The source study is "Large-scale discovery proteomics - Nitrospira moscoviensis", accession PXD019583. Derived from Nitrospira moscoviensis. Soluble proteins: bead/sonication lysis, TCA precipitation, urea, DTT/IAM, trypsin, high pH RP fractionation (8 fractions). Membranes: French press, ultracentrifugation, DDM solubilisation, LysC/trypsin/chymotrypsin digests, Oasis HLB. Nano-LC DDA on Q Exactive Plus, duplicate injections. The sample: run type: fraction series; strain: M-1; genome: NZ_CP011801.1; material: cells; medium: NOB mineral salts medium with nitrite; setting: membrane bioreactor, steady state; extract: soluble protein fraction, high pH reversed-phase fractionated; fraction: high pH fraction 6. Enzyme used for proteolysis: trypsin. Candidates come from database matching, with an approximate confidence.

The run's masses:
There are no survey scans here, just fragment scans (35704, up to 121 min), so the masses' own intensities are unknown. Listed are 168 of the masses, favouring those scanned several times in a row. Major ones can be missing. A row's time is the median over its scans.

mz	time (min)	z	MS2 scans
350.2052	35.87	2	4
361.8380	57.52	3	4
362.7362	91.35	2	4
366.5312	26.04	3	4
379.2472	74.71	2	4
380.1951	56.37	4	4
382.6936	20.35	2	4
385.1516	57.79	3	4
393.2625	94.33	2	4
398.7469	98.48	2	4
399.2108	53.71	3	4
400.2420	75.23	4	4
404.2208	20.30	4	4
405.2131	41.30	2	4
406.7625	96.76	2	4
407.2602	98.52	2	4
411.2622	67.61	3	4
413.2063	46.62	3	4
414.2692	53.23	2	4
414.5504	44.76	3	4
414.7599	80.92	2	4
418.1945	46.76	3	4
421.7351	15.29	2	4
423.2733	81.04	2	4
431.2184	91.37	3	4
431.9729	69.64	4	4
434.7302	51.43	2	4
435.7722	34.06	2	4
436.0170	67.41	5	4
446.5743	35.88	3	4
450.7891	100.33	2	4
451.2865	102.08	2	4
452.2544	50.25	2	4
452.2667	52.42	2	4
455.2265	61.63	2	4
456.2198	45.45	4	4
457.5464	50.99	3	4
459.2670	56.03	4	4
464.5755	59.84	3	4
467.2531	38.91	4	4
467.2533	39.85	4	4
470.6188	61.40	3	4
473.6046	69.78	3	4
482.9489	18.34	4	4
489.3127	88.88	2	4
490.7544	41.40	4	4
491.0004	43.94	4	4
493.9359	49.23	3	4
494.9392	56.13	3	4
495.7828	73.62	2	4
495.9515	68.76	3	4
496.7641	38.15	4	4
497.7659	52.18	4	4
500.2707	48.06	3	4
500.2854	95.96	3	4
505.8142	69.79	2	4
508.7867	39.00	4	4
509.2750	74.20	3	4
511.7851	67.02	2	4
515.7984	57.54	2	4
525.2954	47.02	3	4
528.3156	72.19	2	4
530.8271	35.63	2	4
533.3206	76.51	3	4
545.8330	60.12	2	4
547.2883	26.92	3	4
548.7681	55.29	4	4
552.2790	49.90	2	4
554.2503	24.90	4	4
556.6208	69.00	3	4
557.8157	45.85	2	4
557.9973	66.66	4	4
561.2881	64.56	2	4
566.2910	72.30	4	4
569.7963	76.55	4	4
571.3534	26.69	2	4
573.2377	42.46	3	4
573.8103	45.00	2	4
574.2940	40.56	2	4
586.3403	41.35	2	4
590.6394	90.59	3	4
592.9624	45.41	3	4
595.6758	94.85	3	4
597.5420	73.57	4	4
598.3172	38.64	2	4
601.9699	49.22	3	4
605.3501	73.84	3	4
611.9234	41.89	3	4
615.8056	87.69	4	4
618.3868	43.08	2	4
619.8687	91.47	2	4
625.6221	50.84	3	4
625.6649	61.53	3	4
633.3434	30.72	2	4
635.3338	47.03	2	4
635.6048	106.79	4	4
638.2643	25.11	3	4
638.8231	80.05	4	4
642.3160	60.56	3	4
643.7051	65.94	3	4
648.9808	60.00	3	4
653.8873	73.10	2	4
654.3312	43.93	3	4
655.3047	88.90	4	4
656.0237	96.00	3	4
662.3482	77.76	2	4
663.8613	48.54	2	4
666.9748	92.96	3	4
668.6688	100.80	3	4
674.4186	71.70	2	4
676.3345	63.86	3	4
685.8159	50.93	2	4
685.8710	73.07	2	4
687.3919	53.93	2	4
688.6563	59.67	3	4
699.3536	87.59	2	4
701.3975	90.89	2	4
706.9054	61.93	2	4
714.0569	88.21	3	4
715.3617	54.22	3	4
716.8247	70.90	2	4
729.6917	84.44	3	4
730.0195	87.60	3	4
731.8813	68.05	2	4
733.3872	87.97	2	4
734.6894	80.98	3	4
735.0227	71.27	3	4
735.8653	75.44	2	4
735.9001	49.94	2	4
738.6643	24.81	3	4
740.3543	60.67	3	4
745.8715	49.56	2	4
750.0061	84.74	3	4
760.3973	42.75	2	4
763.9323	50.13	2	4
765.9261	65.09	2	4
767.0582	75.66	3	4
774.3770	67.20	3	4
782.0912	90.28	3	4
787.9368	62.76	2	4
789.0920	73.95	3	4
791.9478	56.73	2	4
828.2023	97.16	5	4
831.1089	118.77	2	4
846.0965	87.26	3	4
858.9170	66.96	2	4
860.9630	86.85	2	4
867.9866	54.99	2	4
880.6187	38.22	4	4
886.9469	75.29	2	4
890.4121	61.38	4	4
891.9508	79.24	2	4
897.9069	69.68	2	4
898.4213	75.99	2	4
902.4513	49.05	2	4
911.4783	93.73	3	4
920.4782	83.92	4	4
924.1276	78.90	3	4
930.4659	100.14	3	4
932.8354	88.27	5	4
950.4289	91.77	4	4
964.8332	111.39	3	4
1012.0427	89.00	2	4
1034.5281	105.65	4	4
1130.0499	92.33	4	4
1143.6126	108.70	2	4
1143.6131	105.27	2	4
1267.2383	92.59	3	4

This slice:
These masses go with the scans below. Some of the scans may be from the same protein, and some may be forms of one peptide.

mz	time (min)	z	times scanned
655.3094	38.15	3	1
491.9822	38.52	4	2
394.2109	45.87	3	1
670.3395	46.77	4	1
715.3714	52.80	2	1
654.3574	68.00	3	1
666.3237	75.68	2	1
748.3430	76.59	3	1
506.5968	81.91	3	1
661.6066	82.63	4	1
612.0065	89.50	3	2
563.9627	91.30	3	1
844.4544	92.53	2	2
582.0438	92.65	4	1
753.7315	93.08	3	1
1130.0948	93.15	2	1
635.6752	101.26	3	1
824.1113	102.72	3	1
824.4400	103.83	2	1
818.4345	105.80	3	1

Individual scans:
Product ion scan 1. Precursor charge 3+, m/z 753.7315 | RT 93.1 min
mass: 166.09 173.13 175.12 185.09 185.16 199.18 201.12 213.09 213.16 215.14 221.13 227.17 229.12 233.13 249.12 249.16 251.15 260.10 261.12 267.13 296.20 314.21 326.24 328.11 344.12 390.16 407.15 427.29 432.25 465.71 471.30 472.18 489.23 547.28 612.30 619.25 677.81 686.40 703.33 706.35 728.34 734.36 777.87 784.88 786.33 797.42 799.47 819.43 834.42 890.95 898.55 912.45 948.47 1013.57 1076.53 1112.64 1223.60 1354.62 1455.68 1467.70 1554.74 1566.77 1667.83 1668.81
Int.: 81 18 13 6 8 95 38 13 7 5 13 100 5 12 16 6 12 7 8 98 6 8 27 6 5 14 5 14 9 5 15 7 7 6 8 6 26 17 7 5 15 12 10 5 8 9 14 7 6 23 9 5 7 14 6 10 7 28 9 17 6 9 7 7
Peptide call: IIVTPDDKLHLEQYDLVTF (confidence 0.90)
From: Ribonuclease G (rng, A0A0K2G8M1)
Annotation: {"166.09": "y1", "173.13": "internal VT-28", "185.09": "internal PD-28", "185.16": "internal IV-28", "199.18": "a2", "201.12": "internal VT", "213.09": "internal PD", "213.16": "internal IV", "227.17": "b2", "229.12": "internal DL", "249.12": "y2-18", "251.15": "internal LH", "267.13": "y2", "296.20": "internal IVT-18", "314.21": "internal IVT", "326.24": "b3", "328.11": "internal PDD", "407.15": "internal QYD", "427.29": "b4", "706.35": "internal PDDKLH", "890.95": "b15(2+)"}
Likely interfering peptide: ETMQFFDKYGYPYEVVDVLSQPAKR/4 at m/z 753.37, with y1 175.12, y4 471.30, y7 799.47, y8 898.55, y9 1013.57, y10 1112.64

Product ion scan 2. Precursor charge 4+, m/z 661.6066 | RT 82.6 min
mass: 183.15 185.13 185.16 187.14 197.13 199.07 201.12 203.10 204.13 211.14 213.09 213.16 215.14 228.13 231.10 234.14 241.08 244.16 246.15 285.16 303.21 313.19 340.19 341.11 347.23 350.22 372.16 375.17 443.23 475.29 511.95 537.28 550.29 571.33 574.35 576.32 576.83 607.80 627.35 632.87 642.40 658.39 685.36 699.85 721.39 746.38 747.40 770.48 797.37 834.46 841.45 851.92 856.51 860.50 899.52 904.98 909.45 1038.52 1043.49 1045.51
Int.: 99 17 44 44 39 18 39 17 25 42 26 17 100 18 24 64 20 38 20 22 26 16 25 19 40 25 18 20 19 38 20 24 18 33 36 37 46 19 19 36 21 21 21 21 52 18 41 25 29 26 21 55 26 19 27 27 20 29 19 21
Peptide call: RQSAKPIEQLLTEGQELM[Oxidation]VQISK picked at isotope +1 (confidence 0.99)
From: Ribonuclease G (rng, A0A0K2G8M1)
Annotation: {"234.14": "y2", "285.16": "b2", "340.19": "internal PIE", "347.23": "y3", "375.17": "internal M[Oxidation]VQ", "443.23": "b4", "475.29": "y4", "537.28": "y9-18(2+)", "571.33": "b5", "574.35": "y5", "576.32": "b10(2+)", "632.87": "b11(2+)", "721.39": "y6", "746.38": "y13(2+)", "834.46": "y7", "899.52": "y8-64", "904.98": "b16(2+)"}

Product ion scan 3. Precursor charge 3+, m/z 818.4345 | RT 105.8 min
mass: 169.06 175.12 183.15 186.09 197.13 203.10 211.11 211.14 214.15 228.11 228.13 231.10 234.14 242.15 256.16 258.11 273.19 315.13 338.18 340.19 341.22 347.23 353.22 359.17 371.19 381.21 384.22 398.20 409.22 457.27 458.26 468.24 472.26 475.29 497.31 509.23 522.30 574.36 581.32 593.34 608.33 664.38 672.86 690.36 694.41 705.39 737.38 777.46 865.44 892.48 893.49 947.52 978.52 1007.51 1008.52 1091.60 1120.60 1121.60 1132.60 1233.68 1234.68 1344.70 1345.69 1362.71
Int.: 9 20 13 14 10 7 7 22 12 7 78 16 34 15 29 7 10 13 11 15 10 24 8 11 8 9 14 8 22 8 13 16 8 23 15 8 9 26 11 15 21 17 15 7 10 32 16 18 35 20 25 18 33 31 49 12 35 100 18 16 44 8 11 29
Peptide call: [Gln->pyro-Glu]-QSAKPIEQLLTEGQELMVQISK (confidence 0.99)
From: Ribonuclease G (rng, A0A0K2G8M1)
Annotation: {"234.14": "y2", "315.13": "internal EGQ", "340.19": "internal PIE", "341.22": "internal VQI", "347.23": "y3", "359.17": "internal MVQ", "371.19": "internal IEQ", "384.22": "internal SAKP", "398.20": "b4", "457.27": "y4-18", "458.26": "y4-17", "468.24": "internal PIEQ", "472.26": "internal LMVQ", "475.29": "y4", "574.36": "y5", "581.32": "internal PIEQL", "608.33": "b6", "694.41": "internal PIEQLL", "705.39": "y6", "737.38": "b7", "865.44": "b8", "947.52": "y8", "978.52": "b9", "1091.60": "b10", "1132.60": "y10"}

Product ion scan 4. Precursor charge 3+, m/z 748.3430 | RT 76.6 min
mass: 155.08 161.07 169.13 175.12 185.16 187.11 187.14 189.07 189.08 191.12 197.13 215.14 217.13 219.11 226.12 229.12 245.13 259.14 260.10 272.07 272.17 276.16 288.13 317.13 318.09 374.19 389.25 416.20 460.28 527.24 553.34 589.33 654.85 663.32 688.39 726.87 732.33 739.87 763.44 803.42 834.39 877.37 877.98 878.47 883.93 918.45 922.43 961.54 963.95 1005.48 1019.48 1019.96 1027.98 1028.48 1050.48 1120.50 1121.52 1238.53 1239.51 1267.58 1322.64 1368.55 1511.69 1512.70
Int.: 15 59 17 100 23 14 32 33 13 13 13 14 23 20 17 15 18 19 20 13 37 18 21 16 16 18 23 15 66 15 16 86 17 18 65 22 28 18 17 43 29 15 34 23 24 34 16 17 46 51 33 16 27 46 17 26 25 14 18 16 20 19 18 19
Peptide call: GMQC[Carbamidomethyl]VRPFFDSDDVEAITR (confidence 0.99)
From: Putative RNA-metabolising metallo-beta-lactamase (NITMOv2_0242, A0A0K2G6T0)
Annotation: {"161.07": "a2", "175.12": "y1", "187.14": "internal IT-28", "189.07": "b2", "197.13": "internal IT-18", "215.14": "internal IT", "217.13": "internal PF-28", "229.12": "internal VE", "245.13": "internal PF", "259.14": "y2-17", "260.10": "internal MQ", "276.16": "y2", "317.13": "b3", "318.09": "internal DSD", "389.25": "y3", "416.20": "internal C[Carbamidomethyl]VR", "460.28": "y4", "589.33": "y5", "688.39": "y6", "732.33": "b6", "803.42": "y7", "834.39": "y14(2+)", "883.93": "y15(2+)", "918.45": "y8", "963.95": "y16(2+)", "1005.48": "y9", "1019.48": "y17-17(2+)", "1027.98": "y17(2+)", "1028.48": "y17(2+) 13C", "1120.50": "y10", "1238.53": "b10", "1267.58": "y11", "1511.69": "y13", "1512.70": "y13 13C"}

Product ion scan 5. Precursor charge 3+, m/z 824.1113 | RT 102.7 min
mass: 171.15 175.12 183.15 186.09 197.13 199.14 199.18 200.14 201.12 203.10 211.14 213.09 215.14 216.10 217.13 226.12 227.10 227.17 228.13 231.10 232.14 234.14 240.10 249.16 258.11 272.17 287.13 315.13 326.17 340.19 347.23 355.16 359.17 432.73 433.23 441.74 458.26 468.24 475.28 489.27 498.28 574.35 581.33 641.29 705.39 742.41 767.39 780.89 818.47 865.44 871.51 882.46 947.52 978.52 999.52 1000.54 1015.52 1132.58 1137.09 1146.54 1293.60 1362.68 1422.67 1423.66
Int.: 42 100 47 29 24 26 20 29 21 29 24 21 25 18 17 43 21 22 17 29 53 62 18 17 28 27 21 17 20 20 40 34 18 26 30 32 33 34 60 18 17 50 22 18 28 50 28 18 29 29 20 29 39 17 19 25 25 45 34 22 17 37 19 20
Against scan 3, this peptide measures about 17.03 Da heavier. The peaks in common include that scan's y2, y3, y4, y5, y6, y8 and y10. Shifted by that mass: scan 3's b8 to 882.46.
Peptide call: QSAKPIEQLLTEGQELMVQISK (confidence 0.99)
From: Ribonuclease G (rng, A0A0K2G8M1)
Annotation: {"216.10": "b2", "234.14": "y2", "287.13": "b3", "315.13": "internal EGQ", "340.19": "internal PIE", "347.23": "y3", "359.17": "internal MVQ", "432.73": "b8-18(2+)", "433.23": "b8-17(2+)", "441.74": "b8(2+)", "458.26": "y4-17", "468.24": "internal PIEQ", "475.28": "y4", "489.27": "b9-18(2+)", "498.28": "b9(2+)", "574.35": "y5", "581.33": "internal PIEQL", "705.39": "y6", "818.47": "y7", "865.44": "b8-17", "882.46": "b8", "947.52": "y8", "978.52": "b9-17", "1132.58": "y10", "1362.68": "y12"}

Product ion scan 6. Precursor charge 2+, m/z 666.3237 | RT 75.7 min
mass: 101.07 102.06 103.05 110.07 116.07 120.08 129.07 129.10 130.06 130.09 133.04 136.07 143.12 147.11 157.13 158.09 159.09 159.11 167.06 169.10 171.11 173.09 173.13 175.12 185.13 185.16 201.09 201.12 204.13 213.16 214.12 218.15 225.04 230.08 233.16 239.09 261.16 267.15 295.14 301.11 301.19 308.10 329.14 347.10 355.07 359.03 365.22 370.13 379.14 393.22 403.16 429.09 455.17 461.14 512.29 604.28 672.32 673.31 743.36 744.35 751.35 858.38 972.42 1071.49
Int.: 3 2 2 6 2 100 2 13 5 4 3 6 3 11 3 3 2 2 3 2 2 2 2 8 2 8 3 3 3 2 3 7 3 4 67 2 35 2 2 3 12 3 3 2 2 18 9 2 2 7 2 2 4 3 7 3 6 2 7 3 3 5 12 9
Peptide call: FLVNDAC[Carbamidomethyl]FFAK (confidence 0.99)
From: Molybdopterin-synthase adenylyltransferase (moeB, A0A0K2GDY5)
Annotation: {"120.08": "imm. F", "129.10": "y1-18", "130.09": "y1-17", "133.04": "imm. C(cam)", "147.11": "y1", "185.16": "internal LV-28", "201.12": "y2-17", "213.16": "internal LV", "214.12": "internal VN", "218.15": "y2", "230.08": "internal ND", "233.16": "a2", "261.16": "b2", "267.15": "internal FF-28", "295.14": "internal FF", "301.11": "internal NDA", "308.10": "internal C[Carbamidomethyl]F", "329.14": "internal VND", "347.10": "internal DAC[Carbamidomethyl]", "365.22": "y3", "379.14": "internal AC[Carbamidomethyl]F", "455.17": "internal C[Carbamidomethyl]FF", "461.14": "internal NDAC[Carbamidomethyl]", "512.29": "y4", "672.32": "y5", "743.36": "y6", "858.38": "y7", "972.42": "y8", "1071.49": "y9"}

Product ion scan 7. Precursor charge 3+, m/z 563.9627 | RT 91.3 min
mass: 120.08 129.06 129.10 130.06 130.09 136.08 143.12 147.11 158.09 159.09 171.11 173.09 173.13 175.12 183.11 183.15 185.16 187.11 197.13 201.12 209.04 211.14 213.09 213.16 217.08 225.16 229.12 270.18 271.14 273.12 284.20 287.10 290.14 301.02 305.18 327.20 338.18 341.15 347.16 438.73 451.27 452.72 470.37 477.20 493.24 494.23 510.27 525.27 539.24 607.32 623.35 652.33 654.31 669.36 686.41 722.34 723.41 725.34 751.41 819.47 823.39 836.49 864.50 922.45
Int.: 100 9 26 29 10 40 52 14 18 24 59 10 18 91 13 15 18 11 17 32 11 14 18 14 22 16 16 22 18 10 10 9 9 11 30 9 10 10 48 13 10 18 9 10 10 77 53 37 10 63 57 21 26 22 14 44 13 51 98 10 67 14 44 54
Peptide call: VAVLDNGVVTDLFGDR (confidence 0.99)
From: Ribonuclease G (rng, A0A0K2G8M1)
Annotation: {"120.08": "imm. F", "143.12": "a2", "158.09": "y1-17", "171.11": "b2", "173.13": "internal VT-28", "175.12": "y1", "183.11": "internal VT-18", "185.16": "internal VL-28", "201.12": "internal VT", "213.16": "internal VL", "217.08": "internal TD", "229.12": "internal LD", "270.18": "b3", "271.14": "internal NGV", "273.12": "y2-17", "284.20": "internal AVL", "287.10": "internal DNG", "290.14": "y2", "347.16": "y3", "452.72": "y8-18(2+)", "477.20": "y4-17", "494.23": "y4", "607.32": "y5", "652.33": "b7-17", "654.31": "y12(2+)", "669.36": "b7", "722.34": "y6", "823.39": "y7", "922.45": "y8"}

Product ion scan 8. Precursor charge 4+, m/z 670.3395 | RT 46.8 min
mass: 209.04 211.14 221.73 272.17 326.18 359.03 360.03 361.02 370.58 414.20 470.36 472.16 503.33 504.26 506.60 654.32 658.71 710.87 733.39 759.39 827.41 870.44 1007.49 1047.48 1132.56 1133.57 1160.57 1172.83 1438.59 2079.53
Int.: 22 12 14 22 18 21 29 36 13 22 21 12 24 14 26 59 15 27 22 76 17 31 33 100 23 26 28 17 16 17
Peptide call: not identified

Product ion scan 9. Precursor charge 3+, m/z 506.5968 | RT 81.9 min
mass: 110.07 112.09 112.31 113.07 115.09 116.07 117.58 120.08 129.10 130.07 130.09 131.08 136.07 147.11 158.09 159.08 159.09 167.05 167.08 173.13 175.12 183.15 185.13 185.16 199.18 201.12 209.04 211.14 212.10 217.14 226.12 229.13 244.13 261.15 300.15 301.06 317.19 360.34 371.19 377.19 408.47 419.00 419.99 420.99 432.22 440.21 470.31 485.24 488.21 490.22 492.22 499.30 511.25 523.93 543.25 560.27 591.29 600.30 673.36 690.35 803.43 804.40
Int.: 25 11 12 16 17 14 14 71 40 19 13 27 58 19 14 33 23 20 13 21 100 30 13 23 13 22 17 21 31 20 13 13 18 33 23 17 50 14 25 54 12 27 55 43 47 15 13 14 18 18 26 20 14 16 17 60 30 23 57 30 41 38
Peptide call: ASADLAAIMLQDAAR picked at isotope +1 (confidence 0.99)
From: Putative RNA-metabolising metallo-beta-lactamase (NITMOv2_0242, A0A0K2G6T0)
Annotation: {"112.09": "imm. R-17", "131.08": "a2", "158.09": "y1-17", "159.08": "b2", "175.12": "y1", "212.10": "b3-18", "229.13": "y2-17", "300.15": "internal ADL", "317.19": "y3", "371.19": "internal ADLA", "432.22": "y4", "440.21": "b5-18", "511.25": "b6-18", "543.25": "y5-17", "560.27": "y5", "600.30": "b7", "673.36": "y6", "804.40": "y7"}

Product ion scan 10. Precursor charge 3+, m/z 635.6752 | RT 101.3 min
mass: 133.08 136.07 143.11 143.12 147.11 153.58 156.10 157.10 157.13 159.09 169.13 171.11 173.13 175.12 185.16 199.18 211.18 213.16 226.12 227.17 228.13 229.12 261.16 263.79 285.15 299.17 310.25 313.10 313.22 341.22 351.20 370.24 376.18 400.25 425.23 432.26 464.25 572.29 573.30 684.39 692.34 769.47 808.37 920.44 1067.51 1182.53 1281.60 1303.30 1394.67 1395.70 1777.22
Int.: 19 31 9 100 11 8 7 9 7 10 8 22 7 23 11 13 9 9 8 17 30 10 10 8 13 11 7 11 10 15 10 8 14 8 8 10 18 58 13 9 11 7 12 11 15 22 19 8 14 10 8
Peptide call: GIGGIIIVDFIDMEREK (confidence 0.99)
From: Ribonuclease G (rng, A0A0K2G8M1)
Annotation: {"143.12": "a2", "147.11": "y1", "171.11": "b2", "228.13": "b3", "285.15": "b4", "341.22": "internal IGGI", "376.18": "internal DFI", "432.26": "y3", "692.34": "y5", "920.44": "y7", "1067.51": "y8", "1182.53": "y9", "1281.60": "y10"}

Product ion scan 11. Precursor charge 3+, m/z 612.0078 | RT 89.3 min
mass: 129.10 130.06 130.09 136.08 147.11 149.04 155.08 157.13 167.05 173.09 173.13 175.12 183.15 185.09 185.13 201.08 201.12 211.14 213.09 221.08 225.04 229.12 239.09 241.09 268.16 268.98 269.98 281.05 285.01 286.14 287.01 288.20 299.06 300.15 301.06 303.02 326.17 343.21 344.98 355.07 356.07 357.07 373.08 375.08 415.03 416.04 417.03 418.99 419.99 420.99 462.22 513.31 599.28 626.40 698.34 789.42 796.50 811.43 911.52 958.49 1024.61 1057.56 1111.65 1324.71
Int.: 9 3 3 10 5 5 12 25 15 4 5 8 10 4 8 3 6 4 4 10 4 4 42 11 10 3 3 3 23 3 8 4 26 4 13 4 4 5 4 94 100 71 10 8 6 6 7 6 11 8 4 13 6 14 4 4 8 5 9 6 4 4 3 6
Peptide call: AIDPLPGIVFLVHGEEK (confidence 0.90)
From: Putative RNA-metabolising metallo-beta-lactamase (NITMOv2_0242, A0A0K2G6T0)
Annotation: {"129.10": "y1-18", "130.09": "y1-17", "147.11": "y1", "157.13": "a2", "185.13": "b2", "300.15": "b3", "462.22": "y4", "599.28": "y5", "698.34": "y6", "811.43": "y7", "958.49": "y8", "1057.56": "y9", "1324.71": "y12"}

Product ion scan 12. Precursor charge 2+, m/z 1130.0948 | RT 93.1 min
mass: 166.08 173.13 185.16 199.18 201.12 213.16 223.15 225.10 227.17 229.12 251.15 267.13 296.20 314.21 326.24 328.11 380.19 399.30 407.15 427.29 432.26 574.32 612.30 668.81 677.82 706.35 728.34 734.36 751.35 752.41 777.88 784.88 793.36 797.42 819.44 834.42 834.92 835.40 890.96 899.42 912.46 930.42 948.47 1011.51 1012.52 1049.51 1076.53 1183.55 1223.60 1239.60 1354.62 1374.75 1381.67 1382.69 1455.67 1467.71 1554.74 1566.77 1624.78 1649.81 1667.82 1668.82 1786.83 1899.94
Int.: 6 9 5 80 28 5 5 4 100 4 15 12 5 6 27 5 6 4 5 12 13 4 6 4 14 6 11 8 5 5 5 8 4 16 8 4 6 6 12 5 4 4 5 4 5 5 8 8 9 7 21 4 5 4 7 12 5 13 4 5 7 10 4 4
The same neutral mass as scan 1, in a different charge state and at about the same time. Recurring here: that scan's b2, b3, b4, b15(2+), y1 and y2.
Peptide call: IIVTPDDKLHLEQYDLVTF (confidence 0.90)
From: Ribonuclease G (rng, A0A0K2G8M1)
Annotation: {"166.08": "y1", "199.18": "a2", "227.17": "b2", "267.13": "y2", "296.20": "internal IVT-18", "314.21": "internal IVT", "326.24": "b3", "328.11": "internal PDD", "380.19": "internal HLE", "399.30": "a4", "407.15": "internal QYD", "427.29": "b4", "706.35": "internal PDDKLH", "890.96": "b15(2+)", "1374.75": "b12"}

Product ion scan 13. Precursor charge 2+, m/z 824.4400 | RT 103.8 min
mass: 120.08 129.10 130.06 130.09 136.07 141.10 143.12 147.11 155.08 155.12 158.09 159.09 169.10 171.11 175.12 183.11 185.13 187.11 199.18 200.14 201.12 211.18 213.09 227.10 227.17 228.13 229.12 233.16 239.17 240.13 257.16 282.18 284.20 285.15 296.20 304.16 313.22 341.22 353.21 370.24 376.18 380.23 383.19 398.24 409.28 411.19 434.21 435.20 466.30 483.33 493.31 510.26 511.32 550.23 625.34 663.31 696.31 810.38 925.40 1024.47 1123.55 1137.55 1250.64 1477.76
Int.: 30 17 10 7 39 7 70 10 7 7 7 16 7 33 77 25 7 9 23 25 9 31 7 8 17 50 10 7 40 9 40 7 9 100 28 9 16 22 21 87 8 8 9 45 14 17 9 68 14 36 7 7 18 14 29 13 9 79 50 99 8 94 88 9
Relative to scan 10, the neutral mass is about 257.14 Da lighter. The peaks in common include scan 10's b2, b3 and b4. Shifted by that mass: scan 10's y3 to 175.12 (y1 here), y5 to 435.20 (y3 here), y7 to 663.31 (y5 here), y8 to 810.38 (y6 here), y9 to 925.40 (y7 here).
Peptide call: GIGGIIIVDFIDMER (confidence 0.99)
From: Ribonuclease G (rng, A0A0K2G8M1)
Annotation: {"120.08": "imm. F", "143.12": "a2", "158.09": "y1-17", "171.11": "b2", "175.12": "y1", "199.18": "internal II-28", "200.14": "a3", "201.12": "internal ID-28", "227.17": "internal II", "228.13": "b3", "229.12": "internal ID", "257.16": "a4", "284.20": "internal GII", "285.15": "b4", "304.16": "y2", "341.22": "internal IGGI", "370.24": "a5", "376.18": "internal DFI", "380.23": "b5-18", "398.24": "b5", "435.20": "y3", "483.33": "a6", "493.31": "b6-18", "511.32": "b6", "550.23": "y4", "663.31": "y5", "810.38": "y6", "925.40": "y7", "1024.47": "y8", "1137.55": "y9", "1250.64": "y10", "1477.76": "y13"}

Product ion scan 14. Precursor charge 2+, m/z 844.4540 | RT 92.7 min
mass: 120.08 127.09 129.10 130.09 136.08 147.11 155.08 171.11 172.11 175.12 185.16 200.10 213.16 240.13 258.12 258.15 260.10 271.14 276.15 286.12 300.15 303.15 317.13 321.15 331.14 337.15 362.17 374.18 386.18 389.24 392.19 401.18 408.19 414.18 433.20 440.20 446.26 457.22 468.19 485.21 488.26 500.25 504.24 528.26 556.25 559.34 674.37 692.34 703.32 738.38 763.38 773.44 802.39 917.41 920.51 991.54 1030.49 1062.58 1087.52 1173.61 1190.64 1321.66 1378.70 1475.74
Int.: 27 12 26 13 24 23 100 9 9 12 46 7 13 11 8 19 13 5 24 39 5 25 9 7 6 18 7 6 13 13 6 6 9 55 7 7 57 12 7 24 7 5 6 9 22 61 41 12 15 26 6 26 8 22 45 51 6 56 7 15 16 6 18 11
Peptide call: VLPGMQAAFVDIGLEK (confidence 0.99)
From: Ribonuclease G (rng, A0A0K2G8M1)
Annotation: {"120.08": "imm. F", "127.09": "internal PG-28", "129.10": "y1-18", "130.09": "y1-17", "147.11": "y1", "155.08": "internal PG", "171.11": "internal IG", "172.11": "internal QA-28", "185.16": "a2", "200.10": "internal QA", "213.16": "b2", "260.10": "internal MQ", "271.14": "internal QAA", "276.15": "y2", "286.12": "internal PGM", "300.15": "internal GLE", "317.13": "internal GMQ", "331.14": "internal MQA", "362.17": "internal FVD", "389.24": "y3", "414.18": "internal PGMQ", "433.20": "internal AFVD", "446.26": "y4", "485.21": "internal PGMQA", "556.25": "internal PGMQAA", "559.34": "y5", "674.37": "y6", "738.38": "y14(2+)", "773.44": "y7", "920.51": "y8", "991.54": "y9", "1062.58": "y10", "1173.61": "y11-17", "1190.64": "y11", "1321.66": "y12", "1378.70": "y13", "1475.74": "y14"}

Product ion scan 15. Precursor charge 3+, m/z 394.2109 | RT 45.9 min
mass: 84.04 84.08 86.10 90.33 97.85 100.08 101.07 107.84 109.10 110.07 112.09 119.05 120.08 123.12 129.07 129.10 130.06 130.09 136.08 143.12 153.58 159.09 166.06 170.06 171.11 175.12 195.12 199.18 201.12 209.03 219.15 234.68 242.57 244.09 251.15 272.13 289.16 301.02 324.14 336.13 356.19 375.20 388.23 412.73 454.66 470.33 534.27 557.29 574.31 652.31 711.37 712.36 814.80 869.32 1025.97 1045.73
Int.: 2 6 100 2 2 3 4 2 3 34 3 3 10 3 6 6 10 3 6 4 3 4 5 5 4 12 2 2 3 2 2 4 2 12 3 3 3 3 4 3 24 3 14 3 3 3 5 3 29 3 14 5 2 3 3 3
Peptide call: LGADLHWVNR (confidence 0.99)
From: Octanoyltransferase (lipB, A0A0K2G775)
Annotation: {"86.10": "imm. L/I", "101.07": "internal GA-28", "110.07": "imm. H", "112.09": "imm. R-17", "129.07": "internal GA", "143.12": "a2", "159.09": "imm. W", "171.11": "b2", "175.12": "y1", "244.09": "internal GAD", "251.15": "internal LH", "272.13": "y2-17", "289.16": "y2", "324.14": "internal HW", "356.19": "y5(2+)", "388.23": "y3", "412.73": "y6(2+)", "534.27": "y9(2+)", "574.31": "y4", "711.37": "y5"}

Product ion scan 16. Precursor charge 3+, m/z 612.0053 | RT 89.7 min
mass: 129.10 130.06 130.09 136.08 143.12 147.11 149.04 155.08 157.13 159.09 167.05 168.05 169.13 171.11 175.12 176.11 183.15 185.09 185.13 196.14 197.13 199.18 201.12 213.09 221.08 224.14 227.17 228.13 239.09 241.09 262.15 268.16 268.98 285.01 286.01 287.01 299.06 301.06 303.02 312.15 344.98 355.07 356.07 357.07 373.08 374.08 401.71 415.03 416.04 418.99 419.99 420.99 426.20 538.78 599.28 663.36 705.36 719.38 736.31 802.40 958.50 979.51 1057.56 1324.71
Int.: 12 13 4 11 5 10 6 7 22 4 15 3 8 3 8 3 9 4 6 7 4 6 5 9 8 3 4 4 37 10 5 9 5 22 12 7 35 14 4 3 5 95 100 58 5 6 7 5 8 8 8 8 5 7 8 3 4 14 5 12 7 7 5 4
The same precursor as scan 11 and at about the same time. Shared peaks include scan 11's b2, y1, y5, y8, y9 and y12.
Peptide call: AIDPLPGIVFLVHGEEK (confidence 0.90)
From: Putative RNA-metabolising metallo-beta-lactamase (NITMOv2_0242, A0A0K2G6T0)
Annotation: {"129.10": "y1-18", "130.09": "y1-17", "147.11": "y1", "157.13": "a2", "185.13": "b2", "599.28": "y5", "958.50": "y8", "1057.56": "y9", "1324.71": "y12"}

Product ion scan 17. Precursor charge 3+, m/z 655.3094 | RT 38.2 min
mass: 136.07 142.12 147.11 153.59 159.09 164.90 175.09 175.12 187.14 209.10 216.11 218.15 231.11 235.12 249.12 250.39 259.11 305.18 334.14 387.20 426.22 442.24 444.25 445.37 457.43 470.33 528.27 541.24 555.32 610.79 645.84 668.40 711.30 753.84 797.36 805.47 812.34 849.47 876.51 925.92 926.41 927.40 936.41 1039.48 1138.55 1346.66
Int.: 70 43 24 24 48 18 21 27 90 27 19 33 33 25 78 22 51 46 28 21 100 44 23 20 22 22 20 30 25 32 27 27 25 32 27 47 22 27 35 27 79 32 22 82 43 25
Peptide call: ITGWC[Carbamidomethyl]AHVIEQQDHNR (confidence 0.99)
From: Citrate synthase (prpC, A0A0K2G6L4)
Annotation: {"159.09": "imm. W", "175.12": "y1", "187.14": "a2", "426.22": "y3", "541.24": "y4", "753.84": "y12(2+)", "797.36": "y6", "925.92": "y15(2+)", "926.41": "y7", "1039.48": "y8", "1138.55": "y9", "1346.66": "y11"}
Likely interfering peptide: EFGVAHLIHSAK/2 at m/z 654.85, with y1 147.11, y2 218.15, y3 305.18, b3 334.14, y4 442.24, y5 555.32, y6 668.40, y7 805.47

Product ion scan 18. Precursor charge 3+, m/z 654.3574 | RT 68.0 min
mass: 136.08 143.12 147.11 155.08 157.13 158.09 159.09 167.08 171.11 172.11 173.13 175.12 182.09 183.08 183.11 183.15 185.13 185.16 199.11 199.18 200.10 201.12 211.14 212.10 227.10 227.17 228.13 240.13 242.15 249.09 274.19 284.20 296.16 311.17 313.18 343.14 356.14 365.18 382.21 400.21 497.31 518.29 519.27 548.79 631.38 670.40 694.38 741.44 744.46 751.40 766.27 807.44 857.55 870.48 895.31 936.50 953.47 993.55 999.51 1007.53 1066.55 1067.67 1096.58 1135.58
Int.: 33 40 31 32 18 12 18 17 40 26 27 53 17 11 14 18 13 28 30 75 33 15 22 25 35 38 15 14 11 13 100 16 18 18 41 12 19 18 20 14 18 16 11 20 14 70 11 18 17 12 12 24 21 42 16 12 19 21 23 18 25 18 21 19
Peptide call: QALSLGAAIQAEHPALDVR picked at isotope +1 (confidence 0.99)
From: Putative RNA-metabolising metallo-beta-lactamase (NITMOv2_0242, A0A0K2G6T0)
Annotation: {"158.09": "y1-17", "172.11": "a2", "175.12": "y1", "182.09": "b2-18", "183.08": "b2-17", "200.10": "b2", "242.15": "internal LGA", "274.19": "y2", "296.16": "b3-17", "313.18": "b3", "382.21": "b4-18", "400.21": "b4", "670.40": "y6", "694.38": "b8-18", "807.44": "y7", "1007.53": "y9", "1135.58": "y10"}

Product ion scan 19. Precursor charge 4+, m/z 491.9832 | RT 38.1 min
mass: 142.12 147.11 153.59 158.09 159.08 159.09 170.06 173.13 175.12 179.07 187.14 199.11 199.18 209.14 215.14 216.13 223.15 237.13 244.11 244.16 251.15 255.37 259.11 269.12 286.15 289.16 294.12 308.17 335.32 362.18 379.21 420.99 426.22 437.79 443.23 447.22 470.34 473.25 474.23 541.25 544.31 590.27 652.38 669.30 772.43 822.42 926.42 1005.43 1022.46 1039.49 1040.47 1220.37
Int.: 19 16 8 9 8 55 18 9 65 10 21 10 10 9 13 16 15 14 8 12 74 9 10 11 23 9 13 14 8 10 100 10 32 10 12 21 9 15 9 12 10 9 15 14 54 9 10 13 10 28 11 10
Peptide call: ITGWC[Carbamidomethyl]AHVIEQQDHNR picked at isotope +1 (confidence 0.99)
From: Citrate synthase (prpC, A0A0K2G6L4)
Annotation: {"158.09": "y1-17", "159.09": "imm. W", "175.12": "y1", "187.14": "a2", "215.14": "b2", "244.16": "a3", "289.16": "y2", "308.17": "internal AHV", "426.22": "y3", "541.25": "y4", "669.30": "y5", "926.42": "y7", "1022.46": "y8-17", "1039.49": "y8"}

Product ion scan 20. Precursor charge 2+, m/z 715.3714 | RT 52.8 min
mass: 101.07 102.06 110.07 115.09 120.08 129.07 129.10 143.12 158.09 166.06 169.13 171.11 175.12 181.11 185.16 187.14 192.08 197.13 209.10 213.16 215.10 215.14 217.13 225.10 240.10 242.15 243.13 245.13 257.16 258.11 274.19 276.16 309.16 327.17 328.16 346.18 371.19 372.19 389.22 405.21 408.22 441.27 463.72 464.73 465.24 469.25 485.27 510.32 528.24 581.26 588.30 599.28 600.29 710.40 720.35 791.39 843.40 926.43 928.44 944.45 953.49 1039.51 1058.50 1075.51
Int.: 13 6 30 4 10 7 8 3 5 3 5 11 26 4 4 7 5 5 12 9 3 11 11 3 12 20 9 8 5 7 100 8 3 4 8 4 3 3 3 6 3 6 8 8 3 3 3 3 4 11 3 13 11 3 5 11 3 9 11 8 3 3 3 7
Peptide call: AVALFHALSDETR (confidence 0.99)
From: Arsenical resistance operon repressor (arsR, A0A0K2GHY5)
Annotation: {"102.06": "imm. E", "110.07": "imm. H", "120.08": "imm. F", "143.12": "a2", "158.09": "y1-17", "171.11": "b2", "175.12": "y1", "242.15": "b3", "276.16": "y2", "405.21": "y3", "464.73": "y8(2+)", "469.25": "internal ALFH", "710.40": "b7", "720.35": "y6", "791.39": "y7", "928.44": "y8", "1075.51": "y9"}

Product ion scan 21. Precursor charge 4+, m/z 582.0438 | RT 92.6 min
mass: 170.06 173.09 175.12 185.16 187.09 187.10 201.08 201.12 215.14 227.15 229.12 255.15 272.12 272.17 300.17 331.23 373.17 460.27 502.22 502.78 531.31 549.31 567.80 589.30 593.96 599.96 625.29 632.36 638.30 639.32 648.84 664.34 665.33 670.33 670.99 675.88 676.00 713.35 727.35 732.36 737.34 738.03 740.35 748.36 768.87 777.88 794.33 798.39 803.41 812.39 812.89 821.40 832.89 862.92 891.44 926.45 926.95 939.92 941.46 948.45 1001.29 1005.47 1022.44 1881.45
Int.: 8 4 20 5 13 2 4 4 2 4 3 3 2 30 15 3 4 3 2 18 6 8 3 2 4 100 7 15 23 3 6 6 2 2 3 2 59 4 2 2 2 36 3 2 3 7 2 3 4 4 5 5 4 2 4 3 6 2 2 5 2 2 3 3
Peptide call: LWIDSREEYEAIRDFVQR (confidence 0.99)
From: Ribonuclease G (rng, A0A0K2G8M1)
Annotation: {"173.09": "internal EA-28", "175.12": "y1", "201.08": "internal EA", "201.12": "internal ID-28", "229.12": "internal ID", "272.17": "a2", "300.17": "b2", "502.22": "internal SREE", "502.78": "y8(2+)", "549.31": "y4", "599.96": "y14(3+)", "638.30": "y15(3+)", "648.84": "y10(2+)", "664.34": "y5", "676.00": "y16(3+)", "713.35": "y11(2+)", "738.03": "y17(3+)", "768.87": "y12-18(2+)", "777.88": "y12(2+)", "803.41": "y6-17", "948.45": "y15-17(2+)"}

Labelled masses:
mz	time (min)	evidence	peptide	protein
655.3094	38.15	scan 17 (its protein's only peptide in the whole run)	ITGWC[Carbamidomethyl]AHVIEQQDHNR	prpC (rests on one peptide)
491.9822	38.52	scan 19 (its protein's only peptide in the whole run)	ITGWC[Carbamidomethyl]AHVIEQQDHNR picked at isotope +1	prpC (rests on one peptide)
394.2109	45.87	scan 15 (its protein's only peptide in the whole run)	LGADLHWVNR	lipB (rests on one peptide)
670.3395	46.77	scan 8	unlabelled	-
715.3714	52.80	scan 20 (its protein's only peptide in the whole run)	AVALFHALSDETR	arsR (rests on one peptide)
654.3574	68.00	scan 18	QALSLGAAIQAEHPALDVR picked at isotope +1	Putative RNA-metabolising metallo-beta-lactamase (A0A0K2G6T0)
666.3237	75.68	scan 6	FLVNDAC[Carbamidomethyl]FFAK	moeB
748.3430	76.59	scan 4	GMQC[Carbamidomethyl]VRPFFDSDDVEAITR	Putative RNA-metabolising metallo-beta-lactamase (A0A0K2G6T0)
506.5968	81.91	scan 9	ASADLAAIMLQDAAR picked at isotope +1	Putative RNA-metabolising metallo-beta-lactamase (A0A0K2G6T0)
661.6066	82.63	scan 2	RQSAKPIEQLLTEGQELM[Oxidation]VQISK picked at isotope +1	rng
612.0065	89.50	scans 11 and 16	AIDPLPGIVFLVHGEEK	Putative RNA-metabolising metallo-beta-lactamase (A0A0K2G6T0)
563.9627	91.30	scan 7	VAVLDNGVVTDLFGDR	rng
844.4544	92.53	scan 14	VLPGMQAAFVDIGLEK	rng
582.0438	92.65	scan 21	LWIDSREEYEAIRDFVQR	rng
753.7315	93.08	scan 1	IIVTPDDKLHLEQYDLVTF	rng
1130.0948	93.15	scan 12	IIVTPDDKLHLEQYDLVTF	rng
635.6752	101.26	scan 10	GIGGIIIVDFIDMEREK	rng
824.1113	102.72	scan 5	QSAKPIEQLLTEGQELMVQISK	rng
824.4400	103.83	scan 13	GIGGIIIVDFIDMER	rng
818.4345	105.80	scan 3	[Gln->pyro-Glu]-QSAKPIEQLLTEGQELMVQISK	rng

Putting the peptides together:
- Scans 1, 2, 3, 5, 7, 10, 12, 13, 14 and 21: 8 peptides of Ribonuclease G (rng, A0A0K2G8M1). These scans cover residues 16-31, 49-64, 100-122, 244-261, 352-368 and 484-502 of its 502 residues.
- Scans 4, 9, 11, 16 and 18: 4 peptides of Putative RNA-metabolising metallo-beta-lactamase (NITMOv2_0242, A0A0K2G6T0). These scans cover residues 87-101, 118-136 and 420-455 of its 465 residues.